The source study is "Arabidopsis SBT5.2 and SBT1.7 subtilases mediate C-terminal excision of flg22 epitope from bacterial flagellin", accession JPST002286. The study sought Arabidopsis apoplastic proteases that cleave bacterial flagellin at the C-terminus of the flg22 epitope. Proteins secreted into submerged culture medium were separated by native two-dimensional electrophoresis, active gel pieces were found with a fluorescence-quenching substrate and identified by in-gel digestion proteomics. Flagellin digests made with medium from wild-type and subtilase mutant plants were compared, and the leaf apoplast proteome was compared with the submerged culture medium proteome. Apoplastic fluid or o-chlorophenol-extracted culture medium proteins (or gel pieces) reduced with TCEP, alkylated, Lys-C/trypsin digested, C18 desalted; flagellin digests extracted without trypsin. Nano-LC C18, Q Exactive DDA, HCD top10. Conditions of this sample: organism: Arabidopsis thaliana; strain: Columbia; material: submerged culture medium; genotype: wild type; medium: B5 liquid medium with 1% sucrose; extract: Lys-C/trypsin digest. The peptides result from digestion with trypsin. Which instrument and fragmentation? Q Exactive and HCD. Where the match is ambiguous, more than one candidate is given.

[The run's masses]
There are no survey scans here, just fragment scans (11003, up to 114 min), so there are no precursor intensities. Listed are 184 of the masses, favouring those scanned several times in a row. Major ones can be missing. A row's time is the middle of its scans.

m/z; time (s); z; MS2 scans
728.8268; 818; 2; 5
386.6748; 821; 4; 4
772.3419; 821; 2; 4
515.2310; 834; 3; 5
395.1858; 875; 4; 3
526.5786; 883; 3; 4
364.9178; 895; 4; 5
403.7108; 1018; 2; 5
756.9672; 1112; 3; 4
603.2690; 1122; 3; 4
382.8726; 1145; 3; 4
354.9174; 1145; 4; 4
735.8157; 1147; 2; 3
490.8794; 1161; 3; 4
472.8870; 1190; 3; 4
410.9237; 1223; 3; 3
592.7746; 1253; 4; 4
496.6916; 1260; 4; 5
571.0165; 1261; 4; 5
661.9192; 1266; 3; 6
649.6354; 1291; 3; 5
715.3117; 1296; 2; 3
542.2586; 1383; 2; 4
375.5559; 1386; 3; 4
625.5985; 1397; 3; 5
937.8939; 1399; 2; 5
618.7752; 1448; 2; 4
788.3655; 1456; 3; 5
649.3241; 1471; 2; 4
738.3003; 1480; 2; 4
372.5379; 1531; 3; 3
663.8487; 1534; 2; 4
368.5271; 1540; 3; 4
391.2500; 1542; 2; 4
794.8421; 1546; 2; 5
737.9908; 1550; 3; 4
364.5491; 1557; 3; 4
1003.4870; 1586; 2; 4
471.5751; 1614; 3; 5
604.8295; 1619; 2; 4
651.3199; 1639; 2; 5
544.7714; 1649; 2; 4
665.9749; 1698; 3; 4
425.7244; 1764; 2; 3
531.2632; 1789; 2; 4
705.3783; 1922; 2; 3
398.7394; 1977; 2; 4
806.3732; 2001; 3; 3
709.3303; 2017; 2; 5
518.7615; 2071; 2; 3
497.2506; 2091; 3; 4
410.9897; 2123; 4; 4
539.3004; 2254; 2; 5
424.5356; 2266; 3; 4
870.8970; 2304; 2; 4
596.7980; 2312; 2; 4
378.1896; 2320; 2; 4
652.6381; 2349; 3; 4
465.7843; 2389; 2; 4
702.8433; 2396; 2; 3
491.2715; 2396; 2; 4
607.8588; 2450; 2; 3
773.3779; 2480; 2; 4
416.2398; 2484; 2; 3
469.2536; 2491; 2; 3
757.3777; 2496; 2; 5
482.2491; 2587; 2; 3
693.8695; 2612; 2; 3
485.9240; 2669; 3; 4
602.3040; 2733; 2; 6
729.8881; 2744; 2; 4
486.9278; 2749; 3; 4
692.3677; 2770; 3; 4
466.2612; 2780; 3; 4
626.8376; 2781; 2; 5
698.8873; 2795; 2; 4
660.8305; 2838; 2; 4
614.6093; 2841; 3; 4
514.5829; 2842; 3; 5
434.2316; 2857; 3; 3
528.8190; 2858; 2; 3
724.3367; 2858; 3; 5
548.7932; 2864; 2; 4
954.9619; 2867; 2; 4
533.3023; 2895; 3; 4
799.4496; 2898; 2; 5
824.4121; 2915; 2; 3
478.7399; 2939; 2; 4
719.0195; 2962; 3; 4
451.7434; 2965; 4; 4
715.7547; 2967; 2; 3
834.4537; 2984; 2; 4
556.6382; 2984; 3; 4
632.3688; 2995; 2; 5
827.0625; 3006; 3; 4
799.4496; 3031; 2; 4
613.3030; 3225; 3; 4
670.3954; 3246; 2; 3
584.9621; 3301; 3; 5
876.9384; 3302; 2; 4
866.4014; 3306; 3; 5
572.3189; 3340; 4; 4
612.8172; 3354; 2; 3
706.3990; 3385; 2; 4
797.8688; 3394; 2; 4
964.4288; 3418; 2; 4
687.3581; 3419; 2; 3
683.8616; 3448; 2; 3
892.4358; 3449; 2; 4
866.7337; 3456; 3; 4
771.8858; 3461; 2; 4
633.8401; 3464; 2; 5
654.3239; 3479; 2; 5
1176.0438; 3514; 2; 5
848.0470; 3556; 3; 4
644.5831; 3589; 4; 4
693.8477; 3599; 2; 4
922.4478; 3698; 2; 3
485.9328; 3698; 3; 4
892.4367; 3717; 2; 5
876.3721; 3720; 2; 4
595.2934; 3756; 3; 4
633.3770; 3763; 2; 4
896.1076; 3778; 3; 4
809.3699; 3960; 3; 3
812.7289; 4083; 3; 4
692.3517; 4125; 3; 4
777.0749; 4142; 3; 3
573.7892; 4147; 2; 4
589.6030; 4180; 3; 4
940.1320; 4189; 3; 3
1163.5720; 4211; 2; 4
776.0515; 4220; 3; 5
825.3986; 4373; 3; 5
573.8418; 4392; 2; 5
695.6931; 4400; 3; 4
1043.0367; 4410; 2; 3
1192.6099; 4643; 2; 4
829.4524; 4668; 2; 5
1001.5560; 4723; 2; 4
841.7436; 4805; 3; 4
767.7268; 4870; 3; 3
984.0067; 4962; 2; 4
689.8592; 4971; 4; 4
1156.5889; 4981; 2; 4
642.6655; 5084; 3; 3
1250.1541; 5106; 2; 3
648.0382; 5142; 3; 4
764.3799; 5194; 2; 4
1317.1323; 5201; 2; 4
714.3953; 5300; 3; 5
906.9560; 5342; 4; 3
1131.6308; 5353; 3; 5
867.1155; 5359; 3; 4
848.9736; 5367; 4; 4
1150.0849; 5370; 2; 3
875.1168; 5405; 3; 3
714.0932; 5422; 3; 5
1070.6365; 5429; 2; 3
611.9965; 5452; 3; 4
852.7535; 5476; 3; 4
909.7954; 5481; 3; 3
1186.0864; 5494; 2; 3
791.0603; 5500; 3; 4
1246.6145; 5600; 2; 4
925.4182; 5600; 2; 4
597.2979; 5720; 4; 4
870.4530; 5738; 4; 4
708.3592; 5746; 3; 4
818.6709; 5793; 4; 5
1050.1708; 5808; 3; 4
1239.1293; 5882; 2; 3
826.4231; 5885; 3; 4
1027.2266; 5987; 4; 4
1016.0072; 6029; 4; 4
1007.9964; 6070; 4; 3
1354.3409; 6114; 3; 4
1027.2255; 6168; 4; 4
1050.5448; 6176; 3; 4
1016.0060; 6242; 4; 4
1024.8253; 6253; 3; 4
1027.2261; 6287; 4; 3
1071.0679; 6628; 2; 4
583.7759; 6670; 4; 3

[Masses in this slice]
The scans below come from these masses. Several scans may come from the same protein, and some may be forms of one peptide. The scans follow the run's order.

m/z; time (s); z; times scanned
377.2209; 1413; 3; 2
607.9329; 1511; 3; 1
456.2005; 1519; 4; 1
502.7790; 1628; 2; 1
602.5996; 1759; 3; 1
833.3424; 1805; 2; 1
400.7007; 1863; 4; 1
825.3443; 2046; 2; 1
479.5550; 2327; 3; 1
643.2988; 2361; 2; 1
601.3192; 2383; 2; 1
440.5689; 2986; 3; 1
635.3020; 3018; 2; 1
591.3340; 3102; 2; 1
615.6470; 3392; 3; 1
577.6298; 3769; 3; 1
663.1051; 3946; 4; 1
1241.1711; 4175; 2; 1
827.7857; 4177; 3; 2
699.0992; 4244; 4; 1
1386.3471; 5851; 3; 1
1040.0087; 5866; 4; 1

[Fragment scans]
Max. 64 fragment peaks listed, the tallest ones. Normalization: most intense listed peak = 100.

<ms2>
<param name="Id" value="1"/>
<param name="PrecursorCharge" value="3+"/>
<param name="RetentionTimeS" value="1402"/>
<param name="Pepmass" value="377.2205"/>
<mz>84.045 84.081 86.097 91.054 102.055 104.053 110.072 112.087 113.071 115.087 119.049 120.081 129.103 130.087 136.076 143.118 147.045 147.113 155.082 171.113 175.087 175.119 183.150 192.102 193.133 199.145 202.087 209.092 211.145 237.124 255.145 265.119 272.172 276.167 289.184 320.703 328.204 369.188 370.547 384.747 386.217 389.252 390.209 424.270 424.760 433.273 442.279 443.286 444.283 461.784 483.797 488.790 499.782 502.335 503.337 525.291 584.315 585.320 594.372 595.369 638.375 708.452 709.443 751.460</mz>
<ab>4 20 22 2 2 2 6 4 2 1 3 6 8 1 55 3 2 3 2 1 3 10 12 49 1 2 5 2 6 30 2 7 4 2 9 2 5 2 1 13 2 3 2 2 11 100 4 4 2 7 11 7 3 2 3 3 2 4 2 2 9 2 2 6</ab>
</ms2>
Leading candidate: YTPLLRNPR, probability 99%
Protein: Aspartyl protease AED3 (AED3, O04496, Arabidopsis thaliana)
Marked peaks:
L/I immonium 86.097
R-NH3 immonium 112.087
Y immonium 136.076
y1+ 175.119
int(PL-CO) 183.150
int(PL) 211.145
a2+ 237.124
y2-NH3+ 255.145
b2+ 265.119
y2+ 272.172
y7+++ 289.184
y5++ 328.204
y3-NH3+ 369.188
y6++ 384.747
y3+ 386.217
y7-NH3++ 424.760
y7++ 433.273
y8++ 483.797
y4-NH3+ 525.291
int(PLLRN) 594.372
y5-NH3+ 638.375
y6-NH3+ 751.460

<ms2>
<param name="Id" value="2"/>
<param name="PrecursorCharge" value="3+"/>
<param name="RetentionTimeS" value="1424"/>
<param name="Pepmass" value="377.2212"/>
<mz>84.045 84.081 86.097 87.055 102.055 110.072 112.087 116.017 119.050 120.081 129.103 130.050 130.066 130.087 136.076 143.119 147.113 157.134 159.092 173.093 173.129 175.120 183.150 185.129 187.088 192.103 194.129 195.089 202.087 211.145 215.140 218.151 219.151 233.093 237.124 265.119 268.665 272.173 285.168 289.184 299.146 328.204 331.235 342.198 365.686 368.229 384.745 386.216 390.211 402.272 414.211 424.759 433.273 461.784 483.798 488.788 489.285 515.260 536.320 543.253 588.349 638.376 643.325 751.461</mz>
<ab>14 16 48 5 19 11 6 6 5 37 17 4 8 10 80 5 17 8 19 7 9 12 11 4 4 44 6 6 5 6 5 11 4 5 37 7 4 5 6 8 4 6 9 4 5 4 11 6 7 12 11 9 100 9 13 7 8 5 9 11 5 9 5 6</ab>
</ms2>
Same precursor as scan 1 and at about the same time. The peaks in common include that scan's y1+, y2+, y3+, y5++, y6++, y7++, y7+++ and y8++.
Leading candidate: YTPLLRNPR, probability 99%
Protein: Aspartyl protease AED3 (AED3, O04496, Arabidopsis thaliana)
Marked peaks:
L/I immonium 86.097
N immonium 87.055
R-NH3 immonium 112.087
Y immonium 136.076
y1+ 175.120
int(PL-CO) 183.150
int(PL) 211.145
a2+ 237.124
b2+ 265.119
y2+ 272.173
y7+++ 289.184
y5++ 328.204
y6++ 384.745
y3+ 386.216
y7-NH3++ 424.759
y7++ 433.273
y8++ 483.798
y5-NH3+ 638.376
y6-NH3+ 751.461

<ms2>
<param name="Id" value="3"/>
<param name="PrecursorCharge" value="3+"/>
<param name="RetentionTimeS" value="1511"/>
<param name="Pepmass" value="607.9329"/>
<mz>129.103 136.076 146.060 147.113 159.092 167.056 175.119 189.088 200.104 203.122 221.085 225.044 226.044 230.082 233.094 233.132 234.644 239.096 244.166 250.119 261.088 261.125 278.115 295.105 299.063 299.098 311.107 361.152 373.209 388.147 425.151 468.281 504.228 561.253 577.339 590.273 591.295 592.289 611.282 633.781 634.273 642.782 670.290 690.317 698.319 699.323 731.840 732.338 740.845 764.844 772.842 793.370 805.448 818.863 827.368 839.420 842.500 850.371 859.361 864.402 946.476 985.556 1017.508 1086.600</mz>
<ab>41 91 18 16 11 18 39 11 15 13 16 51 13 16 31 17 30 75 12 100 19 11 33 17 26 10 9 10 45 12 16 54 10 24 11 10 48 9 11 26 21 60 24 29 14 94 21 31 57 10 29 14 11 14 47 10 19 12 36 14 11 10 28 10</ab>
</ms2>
Leading candidate: NYM(ox)IYNYC(cam)TDHRR, probability 99%
Protein: Xyloglucan endotransglucosylase/hydrolase protein 24 (XTH24, P24806, Arabidopsis thaliana)
Marked peaks:
Y immonium 136.076
y1+ 175.119
int(M(ox)I-CO) 233.132
y3++ 234.644
a2+ 250.119
b2-NH3+ 261.088
int(M(ox)I) 261.125
b2+ 278.115
int(YM(ox)) 311.107
b3-CH4SO+ 361.152
b3+ 425.151
y3+ 468.281
y7++ 504.228
y8++ 561.253
y9-H2O++ 633.781
y9-NH3++ 634.273
y9++ 642.782
y10-H2O++ 690.317
y10++ 699.323
y11-CH4SO++ 740.845
y11++ 772.842
y6-NH3+ 827.368

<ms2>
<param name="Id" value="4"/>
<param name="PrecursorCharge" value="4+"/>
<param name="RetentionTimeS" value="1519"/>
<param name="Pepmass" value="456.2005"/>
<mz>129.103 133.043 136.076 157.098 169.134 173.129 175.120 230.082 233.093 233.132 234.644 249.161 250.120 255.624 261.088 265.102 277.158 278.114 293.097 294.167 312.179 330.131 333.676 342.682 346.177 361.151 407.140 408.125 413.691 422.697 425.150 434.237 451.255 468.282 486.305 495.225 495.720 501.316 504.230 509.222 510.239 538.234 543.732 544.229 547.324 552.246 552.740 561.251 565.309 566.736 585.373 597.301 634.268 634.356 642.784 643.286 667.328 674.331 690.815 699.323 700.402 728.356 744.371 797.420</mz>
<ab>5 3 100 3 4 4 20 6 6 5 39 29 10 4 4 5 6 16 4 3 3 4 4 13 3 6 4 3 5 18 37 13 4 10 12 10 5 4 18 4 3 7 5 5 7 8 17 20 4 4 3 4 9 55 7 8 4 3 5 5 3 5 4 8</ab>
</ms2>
The same neutral mass as scan 3, in a different charge state and at about the same time. The peaks in common include that scan's b3+, y1+, y3+, y3++, y7++, y8++, y9++ and y10++.
Leading candidate: NYM(ox)IYNYC(cam)TDHRR, probability 99%
Protein: Xyloglucan endotransglucosylase/hydrolase protein 24 (XTH24, P24806, Arabidopsis thaliana)
Marked peaks:
C(cam) immonium 133.043
Y immonium 136.076
y1+ 175.120
y3++ 234.644
int(IY-CO) 249.161
a2+ 250.120
b2-NH3+ 261.088
int(IY) 277.158
b2+ 278.114
int(HR) 294.167
y5-H2O++ 333.676
y5++ 342.682
b3-CH4SO+ 361.151
b3-H2O+ 407.140
b3-NH3+ 408.125
y6-H2O++ 413.691
y6++ 422.697
b3+ 425.150
y3-NH3+ 451.255
y3+ 468.282
y7-H2O++ 495.225
y7-NH3++ 495.720
y7++ 504.230
a4+ 510.239
b4+ 538.234
y8-H2O++ 552.246
y8-NH3++ 552.740
y8++ 561.251
y9-NH3++ 634.268
y9++ 642.784
y9++ iso1 643.286
y5-NH3+ 667.328
y10-NH3++ 690.815
y10++ 699.323

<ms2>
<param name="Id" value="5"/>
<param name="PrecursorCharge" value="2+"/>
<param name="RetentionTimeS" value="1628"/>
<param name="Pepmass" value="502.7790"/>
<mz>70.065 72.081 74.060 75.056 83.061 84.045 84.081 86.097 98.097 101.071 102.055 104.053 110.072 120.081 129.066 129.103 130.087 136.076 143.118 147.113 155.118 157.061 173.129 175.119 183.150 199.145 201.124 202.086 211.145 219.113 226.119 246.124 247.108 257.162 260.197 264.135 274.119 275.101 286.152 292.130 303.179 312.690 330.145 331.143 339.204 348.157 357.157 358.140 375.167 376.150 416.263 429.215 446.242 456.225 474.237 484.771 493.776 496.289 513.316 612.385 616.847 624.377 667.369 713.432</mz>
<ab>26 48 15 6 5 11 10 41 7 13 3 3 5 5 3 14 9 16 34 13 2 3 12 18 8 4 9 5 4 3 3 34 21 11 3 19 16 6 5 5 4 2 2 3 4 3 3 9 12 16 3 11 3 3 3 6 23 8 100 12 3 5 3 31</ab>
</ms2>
Leading candidate: QYTVPLQR, probability 99%
Protein: NADP-dependent malic enzyme 2 (NADP-ME2, Q9LYG3, Arabidopsis thaliana) (or a close relative)
Marked peaks:
P immonium 70.065
V immonium 72.081
T immonium 74.060
Q-NH3 immonium 84.045
L/I immonium 86.097
a1+ 101.071
Y immonium 136.076
int(TV-CO) 173.129
y1+ 175.119
int(PL-CO) 183.150
int(TV) 201.124
int(PL) 211.145
y4++ 257.162
a2+ 264.135
b2-H2O+ 274.119
b2-NH3+ 275.101
y2-NH3+ 286.152
b2+ 292.130
y2+ 303.179
int(PLQ) 339.204
b3-H2O+ 375.167
b3-NH3+ 376.150
y3+ 416.263
b4-H2O+ 474.237
precursor-H2O++ 493.776
y4-NH3+ 496.289
y4+ 513.316
y5+ 612.385
y6+ 713.432

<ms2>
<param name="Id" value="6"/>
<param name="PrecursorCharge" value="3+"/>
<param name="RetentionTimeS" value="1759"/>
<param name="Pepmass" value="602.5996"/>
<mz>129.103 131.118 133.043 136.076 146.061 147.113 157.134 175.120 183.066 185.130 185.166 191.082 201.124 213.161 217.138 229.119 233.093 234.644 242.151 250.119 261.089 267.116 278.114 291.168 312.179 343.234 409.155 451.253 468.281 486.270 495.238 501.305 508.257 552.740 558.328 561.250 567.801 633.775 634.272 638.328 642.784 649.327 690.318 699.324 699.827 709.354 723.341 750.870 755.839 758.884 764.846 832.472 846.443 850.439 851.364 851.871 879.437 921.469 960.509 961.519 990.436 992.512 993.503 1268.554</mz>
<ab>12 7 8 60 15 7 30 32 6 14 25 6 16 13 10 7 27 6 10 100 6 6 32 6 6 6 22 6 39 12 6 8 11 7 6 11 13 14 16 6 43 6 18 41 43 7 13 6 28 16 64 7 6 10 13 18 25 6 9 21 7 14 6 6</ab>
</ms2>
Against scan 4, the neutral mass is about 16.00 Da lighter. The peaks in common include scan 4's b2+, y1+, y3+, y3++, y8++, y9++ and y10++. Moved by the same mass: scan 4's b3+ to 409.155.
Leading candidate: NYMIYNYC(cam)TDHRR, probability 99%
Protein: Xyloglucan endotransglucosylase/hydrolase protein 24 (XTH24, P24806, Arabidopsis thaliana)
Marked peaks:
C(cam) immonium 133.043
Y immonium 136.076
y1+ 175.120
y3++ 234.644
a2+ 250.119
b2-NH3+ 261.089
b2+ 278.114
b3+ 409.155
y3-NH3+ 451.253
y3+ 468.281
y8-NH3++ 552.740
y8++ 561.250
y9-H2O++ 633.775
y9-NH3++ 634.272
y9++ 642.784
y10-H2O++ 690.318
y10++ 699.324
y10++ iso1 699.827
y11-H2O++ 755.839
y11++ 764.846

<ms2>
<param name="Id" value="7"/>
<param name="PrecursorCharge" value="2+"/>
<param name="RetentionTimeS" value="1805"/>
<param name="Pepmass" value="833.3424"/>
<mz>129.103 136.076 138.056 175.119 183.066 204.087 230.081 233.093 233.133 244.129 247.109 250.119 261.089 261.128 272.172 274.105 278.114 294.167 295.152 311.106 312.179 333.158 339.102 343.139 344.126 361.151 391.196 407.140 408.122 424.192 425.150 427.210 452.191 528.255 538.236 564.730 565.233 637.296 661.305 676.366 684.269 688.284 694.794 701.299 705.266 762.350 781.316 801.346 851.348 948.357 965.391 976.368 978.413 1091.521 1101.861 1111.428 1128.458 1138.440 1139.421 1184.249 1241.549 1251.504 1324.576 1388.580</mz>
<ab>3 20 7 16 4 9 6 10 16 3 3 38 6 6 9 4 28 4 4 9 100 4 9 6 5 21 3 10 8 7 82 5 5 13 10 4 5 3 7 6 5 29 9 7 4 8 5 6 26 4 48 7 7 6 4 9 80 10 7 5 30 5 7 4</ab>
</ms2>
Against scan 4, the neutral mass is about 156.10 Da lighter. Recurring here: that scan's b2+, b3+, b4+ and y1+. Moved by the same mass, divided by the ion's charge: scan 4's y3+ to 312.179 (y2+ here), y9++ to 564.730 (y8++ here).
Leading candidate: NYM(ox)IYNYC(cam)TDHR, probability 99%
Protein: Xyloglucan endotransglucosylase/hydrolase protein 24 (XTH24, P24806, Arabidopsis thaliana)
Marked peaks:
Y immonium 136.076
y1+ 175.119
int(M(ox)I-CO) 233.133
a2+ 250.119
b2-NH3+ 261.089
int(M(ox)I) 261.128
b2+ 278.114
y2-H2O+ 294.167
y2-NH3+ 295.152
int(YM(ox)) 311.106
y2+ 312.179
b3-CH4SO+ 361.151
int(IYN) 391.196
b3-H2O+ 407.140
b3-NH3+ 408.122
int(YM(ox)I) 424.192
b3+ 425.150
y3+ 427.210
y4+ 528.255
b4+ 538.236
y8++ 564.730
y8++ iso1 565.233
b5-NH3+ 684.269
y5+ 688.284
y10++ 694.794
b5+ 701.299
precursor-CH4SO++ 801.346
y6+ 851.348
y7-NH3+ 948.357
y7+ 965.391
b7+ 978.413
y8-NH3+ 1111.428
y8+ 1128.458
b8+ 1138.440
y9+ 1241.549
y10-CH4SO+ 1324.576
y10+ 1388.580

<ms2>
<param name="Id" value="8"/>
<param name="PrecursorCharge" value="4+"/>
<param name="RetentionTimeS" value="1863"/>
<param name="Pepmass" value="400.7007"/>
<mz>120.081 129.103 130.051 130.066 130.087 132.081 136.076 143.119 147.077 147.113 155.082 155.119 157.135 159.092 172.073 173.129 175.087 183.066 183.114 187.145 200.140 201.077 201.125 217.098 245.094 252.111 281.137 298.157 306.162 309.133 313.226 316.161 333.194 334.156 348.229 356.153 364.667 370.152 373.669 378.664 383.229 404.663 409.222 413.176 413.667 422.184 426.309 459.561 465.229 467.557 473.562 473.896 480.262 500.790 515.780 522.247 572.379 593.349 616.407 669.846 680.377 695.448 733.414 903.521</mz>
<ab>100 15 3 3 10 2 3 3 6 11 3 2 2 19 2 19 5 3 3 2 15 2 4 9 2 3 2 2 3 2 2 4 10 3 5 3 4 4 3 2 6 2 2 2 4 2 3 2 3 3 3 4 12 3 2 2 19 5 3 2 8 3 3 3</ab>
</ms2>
Leading candidate: FNGGGHVNHSIFWK, probability 99%
Protein: Superoxide dismutase [Mn] 1, mitochondrial (MSD1, O81235, Arabidopsis thaliana)
Marked peaks:
F immonium 120.081
y1-H2O+ 129.103
y1-NH3+ 130.087
y1+ 147.113
W immonium 159.092
int(NG) 172.073
int(SI-CO) 173.129
int(SI-H2O) 183.114
int(SI) 201.125
b2-NH3+ 245.094
int(NH) 252.111
int(FW-CO) 306.162
int(GGGH) 309.133
y2+ 333.194
int(FW) 334.156
y6++ 409.222
y3+ 480.262
y8++ 515.780
y4+ 593.349
y12++ 669.846
y5+ 680.377

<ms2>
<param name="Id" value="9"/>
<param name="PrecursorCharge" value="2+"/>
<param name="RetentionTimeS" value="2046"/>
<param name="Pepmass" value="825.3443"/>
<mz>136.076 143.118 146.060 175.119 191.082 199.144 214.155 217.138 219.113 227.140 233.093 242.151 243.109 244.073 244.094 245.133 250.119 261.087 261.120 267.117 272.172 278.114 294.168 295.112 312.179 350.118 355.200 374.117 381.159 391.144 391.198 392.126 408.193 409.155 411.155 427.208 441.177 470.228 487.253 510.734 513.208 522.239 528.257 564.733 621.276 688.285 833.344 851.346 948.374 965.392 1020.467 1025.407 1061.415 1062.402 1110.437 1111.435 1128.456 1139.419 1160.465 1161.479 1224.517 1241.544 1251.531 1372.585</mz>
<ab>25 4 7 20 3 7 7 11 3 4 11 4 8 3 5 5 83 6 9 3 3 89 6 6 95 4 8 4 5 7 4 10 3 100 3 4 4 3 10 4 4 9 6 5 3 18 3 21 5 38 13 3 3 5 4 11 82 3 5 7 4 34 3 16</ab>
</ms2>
Relative to scan 7, the neutral mass is about 16.00 Da lighter. Shared peaks include that scan's y3+, y4+, y5+, y6+, y7+, y8+, y8++ and y9+. Moved by the same mass: that scan's b3+ to 409.155, b4+ to 522.239, y10+ to 1372.585.
Leading candidate: NYMIYNYC(cam)TDHR, probability 99%
Protein: Xyloglucan endotransglucosylase/hydrolase protein 24 (XTH24, P24806, Arabidopsis thaliana)
Marked peaks:
Y immonium 136.076
y1+ 175.119
int(MI-CO) 217.138
int(MI) 245.133
a2+ 250.119
b2-NH3+ 261.087
int(YM-CO) 267.117
b2+ 278.114
y2-H2O+ 294.168
int(YM) 295.112
y2+ 312.179
a3+ 381.159
b3-H2O+ 391.144
int(IYN) 391.198
b3-NH3+ 392.126
int(YMI) 408.193
b3+ 409.155
y3+ 427.208
int(YNY) 441.177
b4+ 522.239
y4+ 528.257
y8++ 564.733
y9++ 621.276
y5+ 688.285
y6-H2O+ 833.344
y6+ 851.346
y7-NH3+ 948.374
y7+ 965.392
y8-H2O+ 1110.437
y8-NH3+ 1111.435
y8+ 1128.456
y9-NH3+ 1224.517
y9+ 1241.544
y10+ 1372.585

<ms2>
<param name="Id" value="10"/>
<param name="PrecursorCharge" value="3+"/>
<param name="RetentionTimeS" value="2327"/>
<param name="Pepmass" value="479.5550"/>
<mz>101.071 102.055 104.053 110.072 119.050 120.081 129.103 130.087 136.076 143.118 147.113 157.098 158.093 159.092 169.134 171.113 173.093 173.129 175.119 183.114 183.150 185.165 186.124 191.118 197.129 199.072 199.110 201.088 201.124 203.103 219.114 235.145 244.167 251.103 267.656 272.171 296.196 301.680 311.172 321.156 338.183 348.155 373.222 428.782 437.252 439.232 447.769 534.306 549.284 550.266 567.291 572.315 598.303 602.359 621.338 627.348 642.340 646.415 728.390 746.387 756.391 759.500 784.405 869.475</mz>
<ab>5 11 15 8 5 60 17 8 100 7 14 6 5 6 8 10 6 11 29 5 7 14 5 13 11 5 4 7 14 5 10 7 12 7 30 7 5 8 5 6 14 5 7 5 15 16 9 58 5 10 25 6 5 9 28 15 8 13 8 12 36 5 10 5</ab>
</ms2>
Leading candidate: FAESSMYSPVYR, probability 99%
Protein: NADP-dependent malic enzyme 2 (NADP-ME2, Q9LYG3, Arabidopsis thaliana)
Marked peaks:
E immonium 102.055
M immonium 104.053
F immonium 120.081
Y immonium 136.076
y1-NH3+ 158.093
int(PV-CO) 169.134
int(AE-CO) 173.093
y1+ 175.119
a2+ 191.118
int(PV) 197.129
int(AE) 201.088
b2+ 219.114
int(YS) 251.103
y4++ 267.656
y5++ 311.172
y2-NH3+ 321.156
y2+ 338.183
b3+ 348.155
y3+ 437.252
y4+ 534.306
y5+ 621.338
y6+ 784.405

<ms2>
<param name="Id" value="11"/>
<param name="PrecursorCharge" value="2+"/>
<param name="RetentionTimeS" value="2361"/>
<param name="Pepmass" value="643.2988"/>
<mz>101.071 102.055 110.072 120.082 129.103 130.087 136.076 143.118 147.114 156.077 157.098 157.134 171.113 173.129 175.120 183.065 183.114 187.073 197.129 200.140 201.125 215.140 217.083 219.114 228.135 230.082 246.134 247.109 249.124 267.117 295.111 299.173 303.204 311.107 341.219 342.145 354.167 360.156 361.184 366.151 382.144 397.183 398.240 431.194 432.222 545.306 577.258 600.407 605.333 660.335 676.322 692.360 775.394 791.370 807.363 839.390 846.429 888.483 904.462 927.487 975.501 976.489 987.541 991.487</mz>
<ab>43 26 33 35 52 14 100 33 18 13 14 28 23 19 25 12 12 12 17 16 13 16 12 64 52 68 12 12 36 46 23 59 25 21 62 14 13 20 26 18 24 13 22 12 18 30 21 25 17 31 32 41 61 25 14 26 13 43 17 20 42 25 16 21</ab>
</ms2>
Leading candidate: YM(ox)ALMDLQER, probability 98%
Protein: NADP-dependent malic enzyme 2 (NADP-ME2, Q9LYG3, Arabidopsis thaliana) (or a close relative)
Marked peaks:
Q immonium 101.071
E immonium 102.055
Y immonium 136.076
y1+ 175.120
b2-CH4SO+ 247.109
b2+ 311.107
b3+ 382.144
y3+ 432.222
y4+ 545.306
y5+ 660.335
y6+ 791.370
y7+ 904.462
y8+ 975.501
Probable second peptide in the scan: GIQVIVVTDGER, charge 2, m/z 643.36; its peaks: b2+ 171.113, b3+ 299.173, y3+ 361.184, b4+ 398.240, y5+ 577.258, y7+ 775.394, y8+ 888.483

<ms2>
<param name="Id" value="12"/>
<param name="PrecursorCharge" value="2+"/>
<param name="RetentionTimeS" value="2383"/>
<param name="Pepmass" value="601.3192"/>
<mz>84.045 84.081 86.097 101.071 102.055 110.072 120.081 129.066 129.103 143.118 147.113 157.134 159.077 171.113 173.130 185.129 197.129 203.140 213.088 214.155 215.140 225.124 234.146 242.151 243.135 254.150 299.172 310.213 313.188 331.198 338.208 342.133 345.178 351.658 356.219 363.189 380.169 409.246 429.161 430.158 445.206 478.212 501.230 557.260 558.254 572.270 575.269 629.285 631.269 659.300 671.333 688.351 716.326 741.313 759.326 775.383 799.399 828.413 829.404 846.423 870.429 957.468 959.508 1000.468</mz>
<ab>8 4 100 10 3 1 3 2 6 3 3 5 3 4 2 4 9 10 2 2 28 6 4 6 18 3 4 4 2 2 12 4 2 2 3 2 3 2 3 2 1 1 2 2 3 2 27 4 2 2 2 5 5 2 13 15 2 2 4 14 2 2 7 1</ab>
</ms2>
Leading candidate: ELLASLPDESK, probability 99%
Protein: 26S proteasome non-ATPase regulatory subunit 4 homolog (RPN10, P55034, Arabidopsis thaliana)
Marked peaks:
E-H2O immonium 84.045
K-NH3 immonium 84.081
L/I immonium 86.097
a1+ 102.055
y1-H2O+ 129.103
y1+ 147.113
int(LA-CO) 157.134
int(AS) 159.077
int(LA) 185.129
int(PD) 213.088
a2+ 215.140
b2-H2O+ 225.124
y2+ 234.146
b2+ 243.135
b3-H2O+ 338.208
int(PDE) 342.133
y3-H2O+ 345.178
b3+ 356.219
y3+ 363.189
b4-H2O+ 409.246
int(PDES) 429.161
y4+ 478.212
y5-H2O+ 557.260
y5+ 575.269
y6-NH3+ 671.333
y6+ 688.351
y7+ 775.383
y8-H2O+ 828.413
y8-NH3+ 829.404
y8+ 846.423
y9+ 959.508

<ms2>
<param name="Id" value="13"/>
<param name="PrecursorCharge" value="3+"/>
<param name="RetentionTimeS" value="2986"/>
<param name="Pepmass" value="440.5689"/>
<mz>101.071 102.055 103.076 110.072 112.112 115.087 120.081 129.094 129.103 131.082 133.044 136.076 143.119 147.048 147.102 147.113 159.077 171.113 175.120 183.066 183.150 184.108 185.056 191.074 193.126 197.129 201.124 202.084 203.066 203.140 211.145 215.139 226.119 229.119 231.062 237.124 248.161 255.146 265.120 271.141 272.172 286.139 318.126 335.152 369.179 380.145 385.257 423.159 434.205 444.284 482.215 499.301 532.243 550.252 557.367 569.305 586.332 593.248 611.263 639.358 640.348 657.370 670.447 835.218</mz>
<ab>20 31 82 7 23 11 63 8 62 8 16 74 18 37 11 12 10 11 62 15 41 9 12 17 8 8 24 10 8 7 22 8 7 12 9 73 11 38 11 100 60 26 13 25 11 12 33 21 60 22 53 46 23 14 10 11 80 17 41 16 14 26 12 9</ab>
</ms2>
Leading candidate: TYDLGLASNLPR, probability 99%
Protein: NADP-dependent malic enzyme 2 (NADP-ME2, Q9LYG3, Arabidopsis thaliana)
Marked peaks:
Y immonium 136.076
y1+ 175.120
a2+ 237.124
y2-NH3+ 255.146
b2+ 265.120
y2+ 272.172
int(DLG) 286.139
b3+ 380.145
y3+ 385.257
y4+ 499.301
b5-H2O+ 532.243
b5+ 550.252
y5-NH3+ 569.305
y5+ 586.332
y6-H2O+ 639.358
y6-NH3+ 640.348
y6+ 657.370

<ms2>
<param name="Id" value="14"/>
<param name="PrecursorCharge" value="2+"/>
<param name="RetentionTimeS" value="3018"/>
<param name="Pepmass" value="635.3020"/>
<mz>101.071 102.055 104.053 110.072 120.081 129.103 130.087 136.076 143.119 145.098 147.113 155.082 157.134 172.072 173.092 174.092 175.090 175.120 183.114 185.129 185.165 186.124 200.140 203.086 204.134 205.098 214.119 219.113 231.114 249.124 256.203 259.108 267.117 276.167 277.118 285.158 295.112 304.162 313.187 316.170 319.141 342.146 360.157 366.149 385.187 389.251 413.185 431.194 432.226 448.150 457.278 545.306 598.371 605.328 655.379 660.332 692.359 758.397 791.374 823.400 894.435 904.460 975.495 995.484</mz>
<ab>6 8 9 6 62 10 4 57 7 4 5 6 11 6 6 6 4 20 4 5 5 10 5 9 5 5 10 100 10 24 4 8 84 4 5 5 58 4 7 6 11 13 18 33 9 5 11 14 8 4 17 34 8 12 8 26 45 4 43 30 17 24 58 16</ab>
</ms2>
Against scan 11, the neutral mass is about 15.99 Da lighter. Shared peaks include that scan's y1+, y3+, y4+, y5+, y6+, y7+ and y8+. Moved by the same mass: scan 11's b2+ to 295.112, b3+ to 366.149.
Leading candidate: YMALMDLQER, probability 99%
Protein: NADP-dependent malic enzyme 2 (NADP-ME2, Q9LYG3, Arabidopsis thaliana) (or a close relative)
Marked peaks:
Q immonium 101.071
E immonium 102.055
M immonium 104.053
Y immonium 136.076
int(AL-CO) 157.134
int(MA-CO) 175.090
y1+ 175.120
int(AL) 185.129
int(MA) 203.086
a2+ 267.117
b2+ 295.112
y2+ 304.162
int(MAL) 316.170
int(LMD) 360.157
b3+ 366.149
int(ALMD) 431.194
y3+ 432.226
y4+ 545.306
y5+ 660.332
y6+ 791.374
y7+ 904.460
y8+ 975.495
Probable second peptide in the scan: EFTAMSSELTR, charge 2, m/z 636.30; its peaks: y2+ 276.167, b2+ 277.118, y3+ 389.251, y5+ 605.328, y6+ 692.359, y7+ 823.400, y8+ 894.435, y9+ 995.484

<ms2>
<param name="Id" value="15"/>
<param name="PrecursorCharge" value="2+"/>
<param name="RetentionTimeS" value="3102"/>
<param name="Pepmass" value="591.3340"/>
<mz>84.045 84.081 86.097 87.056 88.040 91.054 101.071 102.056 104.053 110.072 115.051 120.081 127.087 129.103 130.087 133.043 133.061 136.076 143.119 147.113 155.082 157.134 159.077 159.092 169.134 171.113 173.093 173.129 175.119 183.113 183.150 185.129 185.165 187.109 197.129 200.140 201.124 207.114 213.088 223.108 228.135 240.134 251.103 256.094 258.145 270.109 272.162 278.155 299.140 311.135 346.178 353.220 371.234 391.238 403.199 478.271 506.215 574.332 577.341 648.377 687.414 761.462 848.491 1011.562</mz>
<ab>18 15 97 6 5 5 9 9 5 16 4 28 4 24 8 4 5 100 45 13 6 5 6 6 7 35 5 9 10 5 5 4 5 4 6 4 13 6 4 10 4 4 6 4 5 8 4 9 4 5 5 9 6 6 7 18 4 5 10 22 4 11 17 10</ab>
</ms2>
Leading candidate: VAYSIAVSLMK, probability 99%
Protein: Desiccation-related protein At2g46140 (At2g46140, O82355, Arabidopsis thaliana)
Marked peaks:
K-NH3 immonium 84.081
L/I immonium 86.097
M immonium 104.053
y1-H2O+ 129.103
y1-NH3+ 130.087
Y immonium 136.076
a2+ 143.119
y1+ 147.113
int(IA-CO) 157.134
b2+ 171.113
int(SI-CO) 173.129
int(SI-H2O) 183.113
int(IA) 185.129
int(VS) 187.109
int(SI) 201.124
int(YS-CO) 223.108
int(AVS-H2O) 240.134
int(YS) 251.103
int(AVS) 258.145
int(SIA) 272.162
y2+ 278.155
y3+ 391.238
b4-H2O+ 403.199
y4+ 478.271
y5+ 577.341
y6+ 648.377
y7+ 761.462
y8+ 848.491
y9+ 1011.562

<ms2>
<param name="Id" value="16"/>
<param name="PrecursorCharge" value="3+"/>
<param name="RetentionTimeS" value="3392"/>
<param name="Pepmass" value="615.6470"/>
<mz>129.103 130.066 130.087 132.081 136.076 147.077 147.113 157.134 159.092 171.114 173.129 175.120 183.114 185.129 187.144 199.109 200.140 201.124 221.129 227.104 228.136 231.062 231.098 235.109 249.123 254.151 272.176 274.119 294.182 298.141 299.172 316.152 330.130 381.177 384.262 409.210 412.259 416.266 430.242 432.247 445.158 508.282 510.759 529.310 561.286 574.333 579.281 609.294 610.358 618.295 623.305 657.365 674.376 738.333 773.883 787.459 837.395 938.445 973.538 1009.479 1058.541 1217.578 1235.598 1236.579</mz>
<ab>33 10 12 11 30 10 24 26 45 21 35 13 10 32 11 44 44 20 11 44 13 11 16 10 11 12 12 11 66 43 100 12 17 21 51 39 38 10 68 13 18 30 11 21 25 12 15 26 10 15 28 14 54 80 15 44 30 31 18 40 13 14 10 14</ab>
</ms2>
Leading candidate: LANIPTPEATVDDVDFK, probability 99%
Protein: Desiccation-related protein At2g46140 (At2g46140, O82355, Arabidopsis thaliana)
Marked peaks:
y1-H2O+ 129.103
y1-NH3+ 130.087
y1+ 147.113
a2+ 157.134
int(PT-CO) 171.114
int(TV-CO) 173.129
int(TV-H2O) 183.114
b2+ 185.129
int(PT) 199.109
int(NI-CO) 200.140
int(TV) 201.124
int(PE) 227.104
int(NI) 228.136
int(DD) 231.062
y2+ 294.182
int(PEA) 298.141
b3+ 299.172
int(TVD) 316.152
int(VDD) 330.130
a4+ 384.262
y3+ 409.210
b4+ 412.259
int(DDVD) 445.158
y4+ 508.282
y11-H2O++ 609.294
b6+ 610.358
y11++ 618.295
y5+ 623.305
y6+ 738.333
y14++ 773.883
y7+ 837.395
y8+ 938.445
y9+ 1009.479
y11-H2O+ 1217.578

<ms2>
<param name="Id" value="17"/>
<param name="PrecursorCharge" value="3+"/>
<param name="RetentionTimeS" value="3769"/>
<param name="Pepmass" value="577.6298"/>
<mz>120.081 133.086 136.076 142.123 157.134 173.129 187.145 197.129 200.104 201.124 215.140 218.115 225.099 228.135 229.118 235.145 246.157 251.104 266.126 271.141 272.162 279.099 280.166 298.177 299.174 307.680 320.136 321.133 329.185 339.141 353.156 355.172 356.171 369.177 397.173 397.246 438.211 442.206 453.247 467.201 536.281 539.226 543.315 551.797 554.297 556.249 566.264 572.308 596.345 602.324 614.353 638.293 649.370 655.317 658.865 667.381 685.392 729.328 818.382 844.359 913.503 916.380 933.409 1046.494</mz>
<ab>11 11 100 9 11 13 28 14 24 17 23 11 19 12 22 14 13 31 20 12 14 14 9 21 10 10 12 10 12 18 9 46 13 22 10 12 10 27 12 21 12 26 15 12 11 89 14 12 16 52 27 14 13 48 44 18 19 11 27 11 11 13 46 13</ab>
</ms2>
Leading candidate: ITTVQAAIDYVNSHQA, probability 99%
Protein: Acyl carrier protein (acpP, P80923, Pseudomonas syringae)
Marked peaks:
Y immonium 136.076
int(TV-CO) 173.129
a2+ 187.145
b2-H2O+ 197.129
y2-H2O+ 200.104
int(TV) 201.124
b2+ 215.140
y2+ 218.115
int(SH) 225.099
int(VQ) 228.135
int(ID) 229.118
int(DY-CO) 251.104
int(HQ) 266.126
int(QAA) 271.141
int(DY) 279.099
b3-H2O+ 298.177
int(VQA) 299.174
int(NSH-H2O) 321.133
int(TVQ) 329.185
int(NSH) 339.141
int(SHQ) 353.156
y3+ 355.172
b4-H2O+ 397.246
int(VNSH) 438.211
y4+ 442.206
int(NSHQ) 467.201
y5-NH3+ 539.226
b5+ 543.315
y5+ 556.249
b6-H2O+ 596.345
b6+ 614.353
y6-NH3+ 638.293
y6+ 655.317
b7-H2O+ 667.381
b7+ 685.392
y7+ 818.382
b9+ 913.503
y8-NH3+ 916.380
y8+ 933.409
y9+ 1046.494

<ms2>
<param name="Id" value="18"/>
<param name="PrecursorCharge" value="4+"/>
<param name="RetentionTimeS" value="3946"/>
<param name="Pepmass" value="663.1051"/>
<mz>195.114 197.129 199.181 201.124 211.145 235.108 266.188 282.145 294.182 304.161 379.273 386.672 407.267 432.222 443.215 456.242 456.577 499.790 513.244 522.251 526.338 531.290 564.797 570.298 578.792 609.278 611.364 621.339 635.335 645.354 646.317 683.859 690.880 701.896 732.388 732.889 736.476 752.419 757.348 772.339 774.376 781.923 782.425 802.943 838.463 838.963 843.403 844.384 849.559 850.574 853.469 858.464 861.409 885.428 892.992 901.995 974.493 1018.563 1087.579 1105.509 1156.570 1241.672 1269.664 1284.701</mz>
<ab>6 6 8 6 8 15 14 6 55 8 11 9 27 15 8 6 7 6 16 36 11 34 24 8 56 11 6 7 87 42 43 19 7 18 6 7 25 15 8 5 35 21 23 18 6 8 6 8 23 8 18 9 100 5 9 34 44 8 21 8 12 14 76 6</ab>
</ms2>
Leading candidate: ERDAHYLTGLLPPVILSQDVQER, probability 99%
Protein: NADP-dependent malic enzyme 2 (NADP-ME2, Q9LYG3, Arabidopsis thaliana)
Marked peaks:
int(PP) 195.114
int(PV) 197.129
int(LS) 201.124
int(LP) 211.145
int(PPV) 294.182
y2+ 304.161
b6++ 386.672
int(LPPV) 407.267
y3+ 432.222
b7++ 443.215
b12+++ 456.242
b12+++ iso1 456.577
b9-H2O++ 513.244
b9++ 522.251
y4+ 531.290
b10++ 578.792
b5+ 609.278
b11++ 635.335
y5+ 646.317
b12++ 683.859
y12++ 690.880
b13++ 732.388
b13++ iso1 732.889
y6-NH3+ 757.348
b6+ 772.339
y6+ 774.376
b14++ 781.923
b14++ iso1 782.425
b15++ 838.463
b15++ iso1 838.963
y7-H2O+ 843.403
y7-NH3+ 844.384
y7+ 861.409
b7+ 885.428
y8+ 974.493
y9+ 1087.579
b10+ 1156.570
a11+ 1241.672
b11+ 1269.664

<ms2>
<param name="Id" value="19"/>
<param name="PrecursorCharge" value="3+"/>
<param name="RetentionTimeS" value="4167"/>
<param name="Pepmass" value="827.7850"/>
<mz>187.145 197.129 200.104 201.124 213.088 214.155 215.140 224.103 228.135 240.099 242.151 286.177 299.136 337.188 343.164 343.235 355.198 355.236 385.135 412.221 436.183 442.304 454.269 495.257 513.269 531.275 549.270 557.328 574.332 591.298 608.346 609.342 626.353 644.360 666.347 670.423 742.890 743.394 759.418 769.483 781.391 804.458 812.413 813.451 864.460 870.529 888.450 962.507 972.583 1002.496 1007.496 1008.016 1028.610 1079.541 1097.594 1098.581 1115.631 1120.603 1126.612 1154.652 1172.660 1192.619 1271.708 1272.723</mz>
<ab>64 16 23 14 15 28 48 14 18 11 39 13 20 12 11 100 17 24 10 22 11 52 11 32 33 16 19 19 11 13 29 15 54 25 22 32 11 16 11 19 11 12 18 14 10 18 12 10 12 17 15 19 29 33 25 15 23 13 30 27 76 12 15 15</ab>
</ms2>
Leading candidate: TIASGTIPDPGSLVGSGTTVLDVPVK, probability 99%
Protein: Desiccation-related protein At2g46140 (At2g46140, O82355, Arabidopsis thaliana)
Marked peaks:
a2+ 187.145
b2-H2O+ 197.129
int(SL) 201.124
int(PD) 213.088
b2+ 215.140
b3+ 286.177
y3+ 343.235
b4-H2O+ 355.198
b5-H2O+ 412.221
y4+ 442.304
int(PGSLV) 454.269
b6-H2O+ 513.269
b6+ 531.275
y5+ 557.328
b7-H2O+ 626.353
b7+ 644.360
y6+ 670.423
y7+ 769.483
y17-H2O++ 804.458
y17++ 813.451
y8+ 870.529
y10+ 1028.610
b12-H2O+ 1079.541
y23++ 1098.581
y11+ 1115.631
y12-H2O+ 1154.652
y12+ 1172.660
b13-H2O+ 1192.619
y13+ 1271.708
y13+ iso1 1272.723

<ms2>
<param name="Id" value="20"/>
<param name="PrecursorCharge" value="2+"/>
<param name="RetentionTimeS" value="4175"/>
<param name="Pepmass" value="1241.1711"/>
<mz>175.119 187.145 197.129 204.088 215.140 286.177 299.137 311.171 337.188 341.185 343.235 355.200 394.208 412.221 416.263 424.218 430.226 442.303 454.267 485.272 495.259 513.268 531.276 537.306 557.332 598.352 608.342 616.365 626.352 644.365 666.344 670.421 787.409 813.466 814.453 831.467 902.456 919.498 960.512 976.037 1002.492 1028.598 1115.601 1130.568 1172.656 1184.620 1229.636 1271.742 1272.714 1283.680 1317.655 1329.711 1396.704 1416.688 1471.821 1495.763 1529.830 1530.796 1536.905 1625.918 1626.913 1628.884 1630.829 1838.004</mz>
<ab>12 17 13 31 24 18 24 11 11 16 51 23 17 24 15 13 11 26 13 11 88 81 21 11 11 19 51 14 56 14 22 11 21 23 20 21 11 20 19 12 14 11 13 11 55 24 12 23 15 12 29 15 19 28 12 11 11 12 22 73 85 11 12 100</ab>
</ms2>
The same neutral mass as scan 19, at another charge and at about the same time. Recurring here: that scan's b7+, y3+, y4+, y5+, y6+, y10+, y12+ and y17++.
Leading candidate: TIASGTIPDPGSLVGSGTTVLDVPVK, probability 99%
Protein: Desiccation-related protein At2g46140 (At2g46140, O82355, Arabidopsis thaliana)
Marked peaks:
a2+ 187.145
b2-H2O+ 197.129
b2+ 215.140
b3+ 286.177
y3+ 343.235
b4-H2O+ 355.200
b5-H2O+ 412.221
b5+ 430.226
y4+ 442.303
int(PGSLV) 454.267
b6-H2O+ 513.268
b6+ 531.276
y5+ 557.332
a7+ 616.365
b7-H2O+ 626.352
b7+ 644.365
y6+ 670.421
y17++ 813.466
y19++ 919.498
y20++ 976.037
y10+ 1028.598
y12+ 1172.656
y13+ 1271.742
y15+ 1471.821
y17+ 1625.918
y17+ iso1 1626.913
y19+ 1838.004

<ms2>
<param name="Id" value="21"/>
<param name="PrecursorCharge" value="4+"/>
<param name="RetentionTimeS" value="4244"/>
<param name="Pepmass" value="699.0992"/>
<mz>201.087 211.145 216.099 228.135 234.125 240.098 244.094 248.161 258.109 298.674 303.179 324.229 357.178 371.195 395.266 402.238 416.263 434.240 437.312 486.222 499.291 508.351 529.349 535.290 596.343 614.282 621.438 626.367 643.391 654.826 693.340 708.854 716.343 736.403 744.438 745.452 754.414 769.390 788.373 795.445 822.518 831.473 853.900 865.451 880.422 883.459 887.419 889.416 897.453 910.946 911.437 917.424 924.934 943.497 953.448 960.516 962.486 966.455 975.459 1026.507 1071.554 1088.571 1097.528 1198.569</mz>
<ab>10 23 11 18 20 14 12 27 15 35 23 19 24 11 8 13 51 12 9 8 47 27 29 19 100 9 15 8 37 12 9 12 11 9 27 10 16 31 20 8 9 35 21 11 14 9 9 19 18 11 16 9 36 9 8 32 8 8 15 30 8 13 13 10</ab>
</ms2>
Leading candidate: PLILALSNPTSQAEC(cam)TAEQAYTWTK, probability 99%
Protein: NADP-dependent malic enzyme 2 (NADP-ME2, Q9LYG3, Arabidopsis thaliana)
Marked peaks:
b2+ 211.145
y2+ 248.161
b3+ 324.229
y3+ 434.240
b4+ 437.312
b5+ 508.351
y4+ 535.290
int(PTSQAE) 614.282
b6+ 621.438
y6+ 769.390
b8+ 822.518
y7-NH3+ 880.422
y7+ 897.453
y8+ 1026.507
y9+ 1097.528
y10+ 1198.569

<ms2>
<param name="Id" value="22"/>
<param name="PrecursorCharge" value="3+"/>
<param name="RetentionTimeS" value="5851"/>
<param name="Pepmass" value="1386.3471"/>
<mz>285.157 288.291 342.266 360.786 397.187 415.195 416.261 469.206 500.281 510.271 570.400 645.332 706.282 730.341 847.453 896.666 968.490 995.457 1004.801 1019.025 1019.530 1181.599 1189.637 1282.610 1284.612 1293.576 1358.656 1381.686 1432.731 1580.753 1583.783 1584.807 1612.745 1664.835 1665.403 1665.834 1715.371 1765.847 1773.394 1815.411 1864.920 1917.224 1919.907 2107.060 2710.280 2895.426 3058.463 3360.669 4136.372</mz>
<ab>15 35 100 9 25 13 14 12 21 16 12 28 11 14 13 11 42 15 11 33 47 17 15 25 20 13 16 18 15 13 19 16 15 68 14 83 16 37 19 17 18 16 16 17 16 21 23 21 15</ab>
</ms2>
Leading candidate: SGVGGGISDVYGEDSATLDQLVTPWVTSVASGYTLMRDPR, probability 60%
Protein: NADP-dependent malic enzyme 2 (NADP-ME2, Q9LYG3, Arabidopsis thaliana) (or a close relative), if the peptide is right
Marked peaks:
int(GGGI) 285.157
b6-H2O+ 397.187
b6+ 415.195
b7-H2O+ 510.271
b9+ 730.341
y17++ 968.490
y18++ 1019.025
y18++ iso1 1019.530
b14+ 1293.576
y26++ 1432.731
y30++ 1664.835
y33++ 1815.411
y36-H2O++ 1919.907

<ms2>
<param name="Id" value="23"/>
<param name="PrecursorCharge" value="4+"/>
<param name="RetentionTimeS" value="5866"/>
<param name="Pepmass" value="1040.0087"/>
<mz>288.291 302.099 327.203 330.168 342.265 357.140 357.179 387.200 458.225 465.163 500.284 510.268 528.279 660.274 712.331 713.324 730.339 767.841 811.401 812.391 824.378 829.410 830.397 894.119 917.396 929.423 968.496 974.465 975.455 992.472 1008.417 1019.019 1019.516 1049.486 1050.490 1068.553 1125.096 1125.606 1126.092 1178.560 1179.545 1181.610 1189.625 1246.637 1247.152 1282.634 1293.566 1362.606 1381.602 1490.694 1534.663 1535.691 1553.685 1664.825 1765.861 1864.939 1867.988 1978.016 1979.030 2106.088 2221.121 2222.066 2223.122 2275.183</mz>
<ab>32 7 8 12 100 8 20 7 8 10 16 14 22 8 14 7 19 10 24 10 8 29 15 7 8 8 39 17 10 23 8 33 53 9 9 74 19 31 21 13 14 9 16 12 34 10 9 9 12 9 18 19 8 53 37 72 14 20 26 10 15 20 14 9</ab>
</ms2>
Leading candidate: SGVGGGISDVYGEDSATLDQLVTPWVTSVASGYTLMRDPR, probability 90%
Protein: NADP-dependent malic enzyme 2 (NADP-ME2, Q9LYG3, Arabidopsis thaliana) (or a close relative)
Marked peaks:
int(GED) 302.099
int(TLD) 330.168
int(LDQ) 357.179
y3+ 387.200
int(TLDQ) 458.225
int(YGED) 465.163
a7+ 500.284
b7-H2O+ 510.268
b7+ 528.279
b9-H2O+ 712.331
b9+ 730.339
b10-H2O+ 811.401
b10+ 829.410
y17++ 968.496
b11-H2O+ 974.465
b11+ 992.472
y18++ 1019.019
y18++ iso1 1019.516
b12+ 1049.486
b12+ iso1 1050.490
y19++ 1068.553
y20++ 1125.096
y20++ iso1 1125.606
y10-NH3+ 1178.560
y22++ 1246.637
b14+ 1293.566
b17-H2O+ 1534.663
y30++ 1664.825
b23+ 2222.066

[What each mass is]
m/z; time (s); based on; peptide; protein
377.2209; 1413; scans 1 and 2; YTPLLRNPR; AED3
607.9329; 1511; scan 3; NYM(ox)IYNYC(cam)TDHRR; XTH24
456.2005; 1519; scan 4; NYM(ox)IYNYC(cam)TDHRR; XTH24
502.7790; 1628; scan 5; QYTVPLQR; NADP-ME2 (or a close relative)
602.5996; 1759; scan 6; NYMIYNYC(cam)TDHRR; XTH24
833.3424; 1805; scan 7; NYM(ox)IYNYC(cam)TDHR; XTH24
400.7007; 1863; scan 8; FNGGGHVNHSIFWK; MSD1
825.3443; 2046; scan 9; NYMIYNYC(cam)TDHR; XTH24
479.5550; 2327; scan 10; FAESSMYSPVYR; NADP-ME2
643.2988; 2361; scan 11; YM(ox)ALMDLQER; NADP-ME2 (or a close relative)
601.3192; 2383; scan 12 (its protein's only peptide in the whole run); ELLASLPDESK; RPN10 (rests on one peptide)
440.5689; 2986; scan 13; TYDLGLASNLPR; NADP-ME2
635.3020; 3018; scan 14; YMALMDLQER; NADP-ME2 (or a close relative)
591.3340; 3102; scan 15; VAYSIAVSLMK; At2g46140
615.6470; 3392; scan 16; LANIPTPEATVDDVDFK; At2g46140
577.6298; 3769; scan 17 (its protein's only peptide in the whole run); ITTVQAAIDYVNSHQA; acpP (rests on one peptide)
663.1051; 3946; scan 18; ERDAHYLTGLLPPVILSQDVQER; NADP-ME2
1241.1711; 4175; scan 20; TIASGTIPDPGSLVGSGTTVLDVPVK; At2g46140
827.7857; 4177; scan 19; TIASGTIPDPGSLVGSGTTVLDVPVK; At2g46140
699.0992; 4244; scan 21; PLILALSNPTSQAEC(cam)TAEQAYTWTK; NADP-ME2
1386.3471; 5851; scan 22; SGVGGGISDVYGEDSATLDQLVTPWVTSVASGYTLMRDPR (uncertain); NADP-ME2 (or a close relative), if the peptide is right
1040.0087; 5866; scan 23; SGVGGGISDVYGEDSATLDQLVTPWVTSVASGYTLMRDPR; NADP-ME2 (or a close relative)

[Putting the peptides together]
- Scans 3, 4, 6, 7 and 9: 2 peptides of Xyloglucan endotransglucosylase/hydrolase protein 24 (XTH24, P24806, Arabidopsis thaliana). These scans cover residues 244-256 of its 269 residues.
- Scans 5, 10, 11, 13, 14, 18, 21 and 23: 7 peptides of NADP-dependent malic enzyme 2 (NADP-ME2, Q9LYG3, Arabidopsis thaliana). These scans cover residues 18-57, 68-90, 98-115, 437-461, 556-567 and 574-585 of its 588 residues. 3 of the peptides could also come from a close relative. Scan 22 may belong here too.
- Scans 15, 16, 19 and 20: 3 peptides of Desiccation-related protein At2g46140 (At2g46140, O82355, Arabidopsis thaliana). These scans cover residues 31-47 and 85-121 of its 166 residues.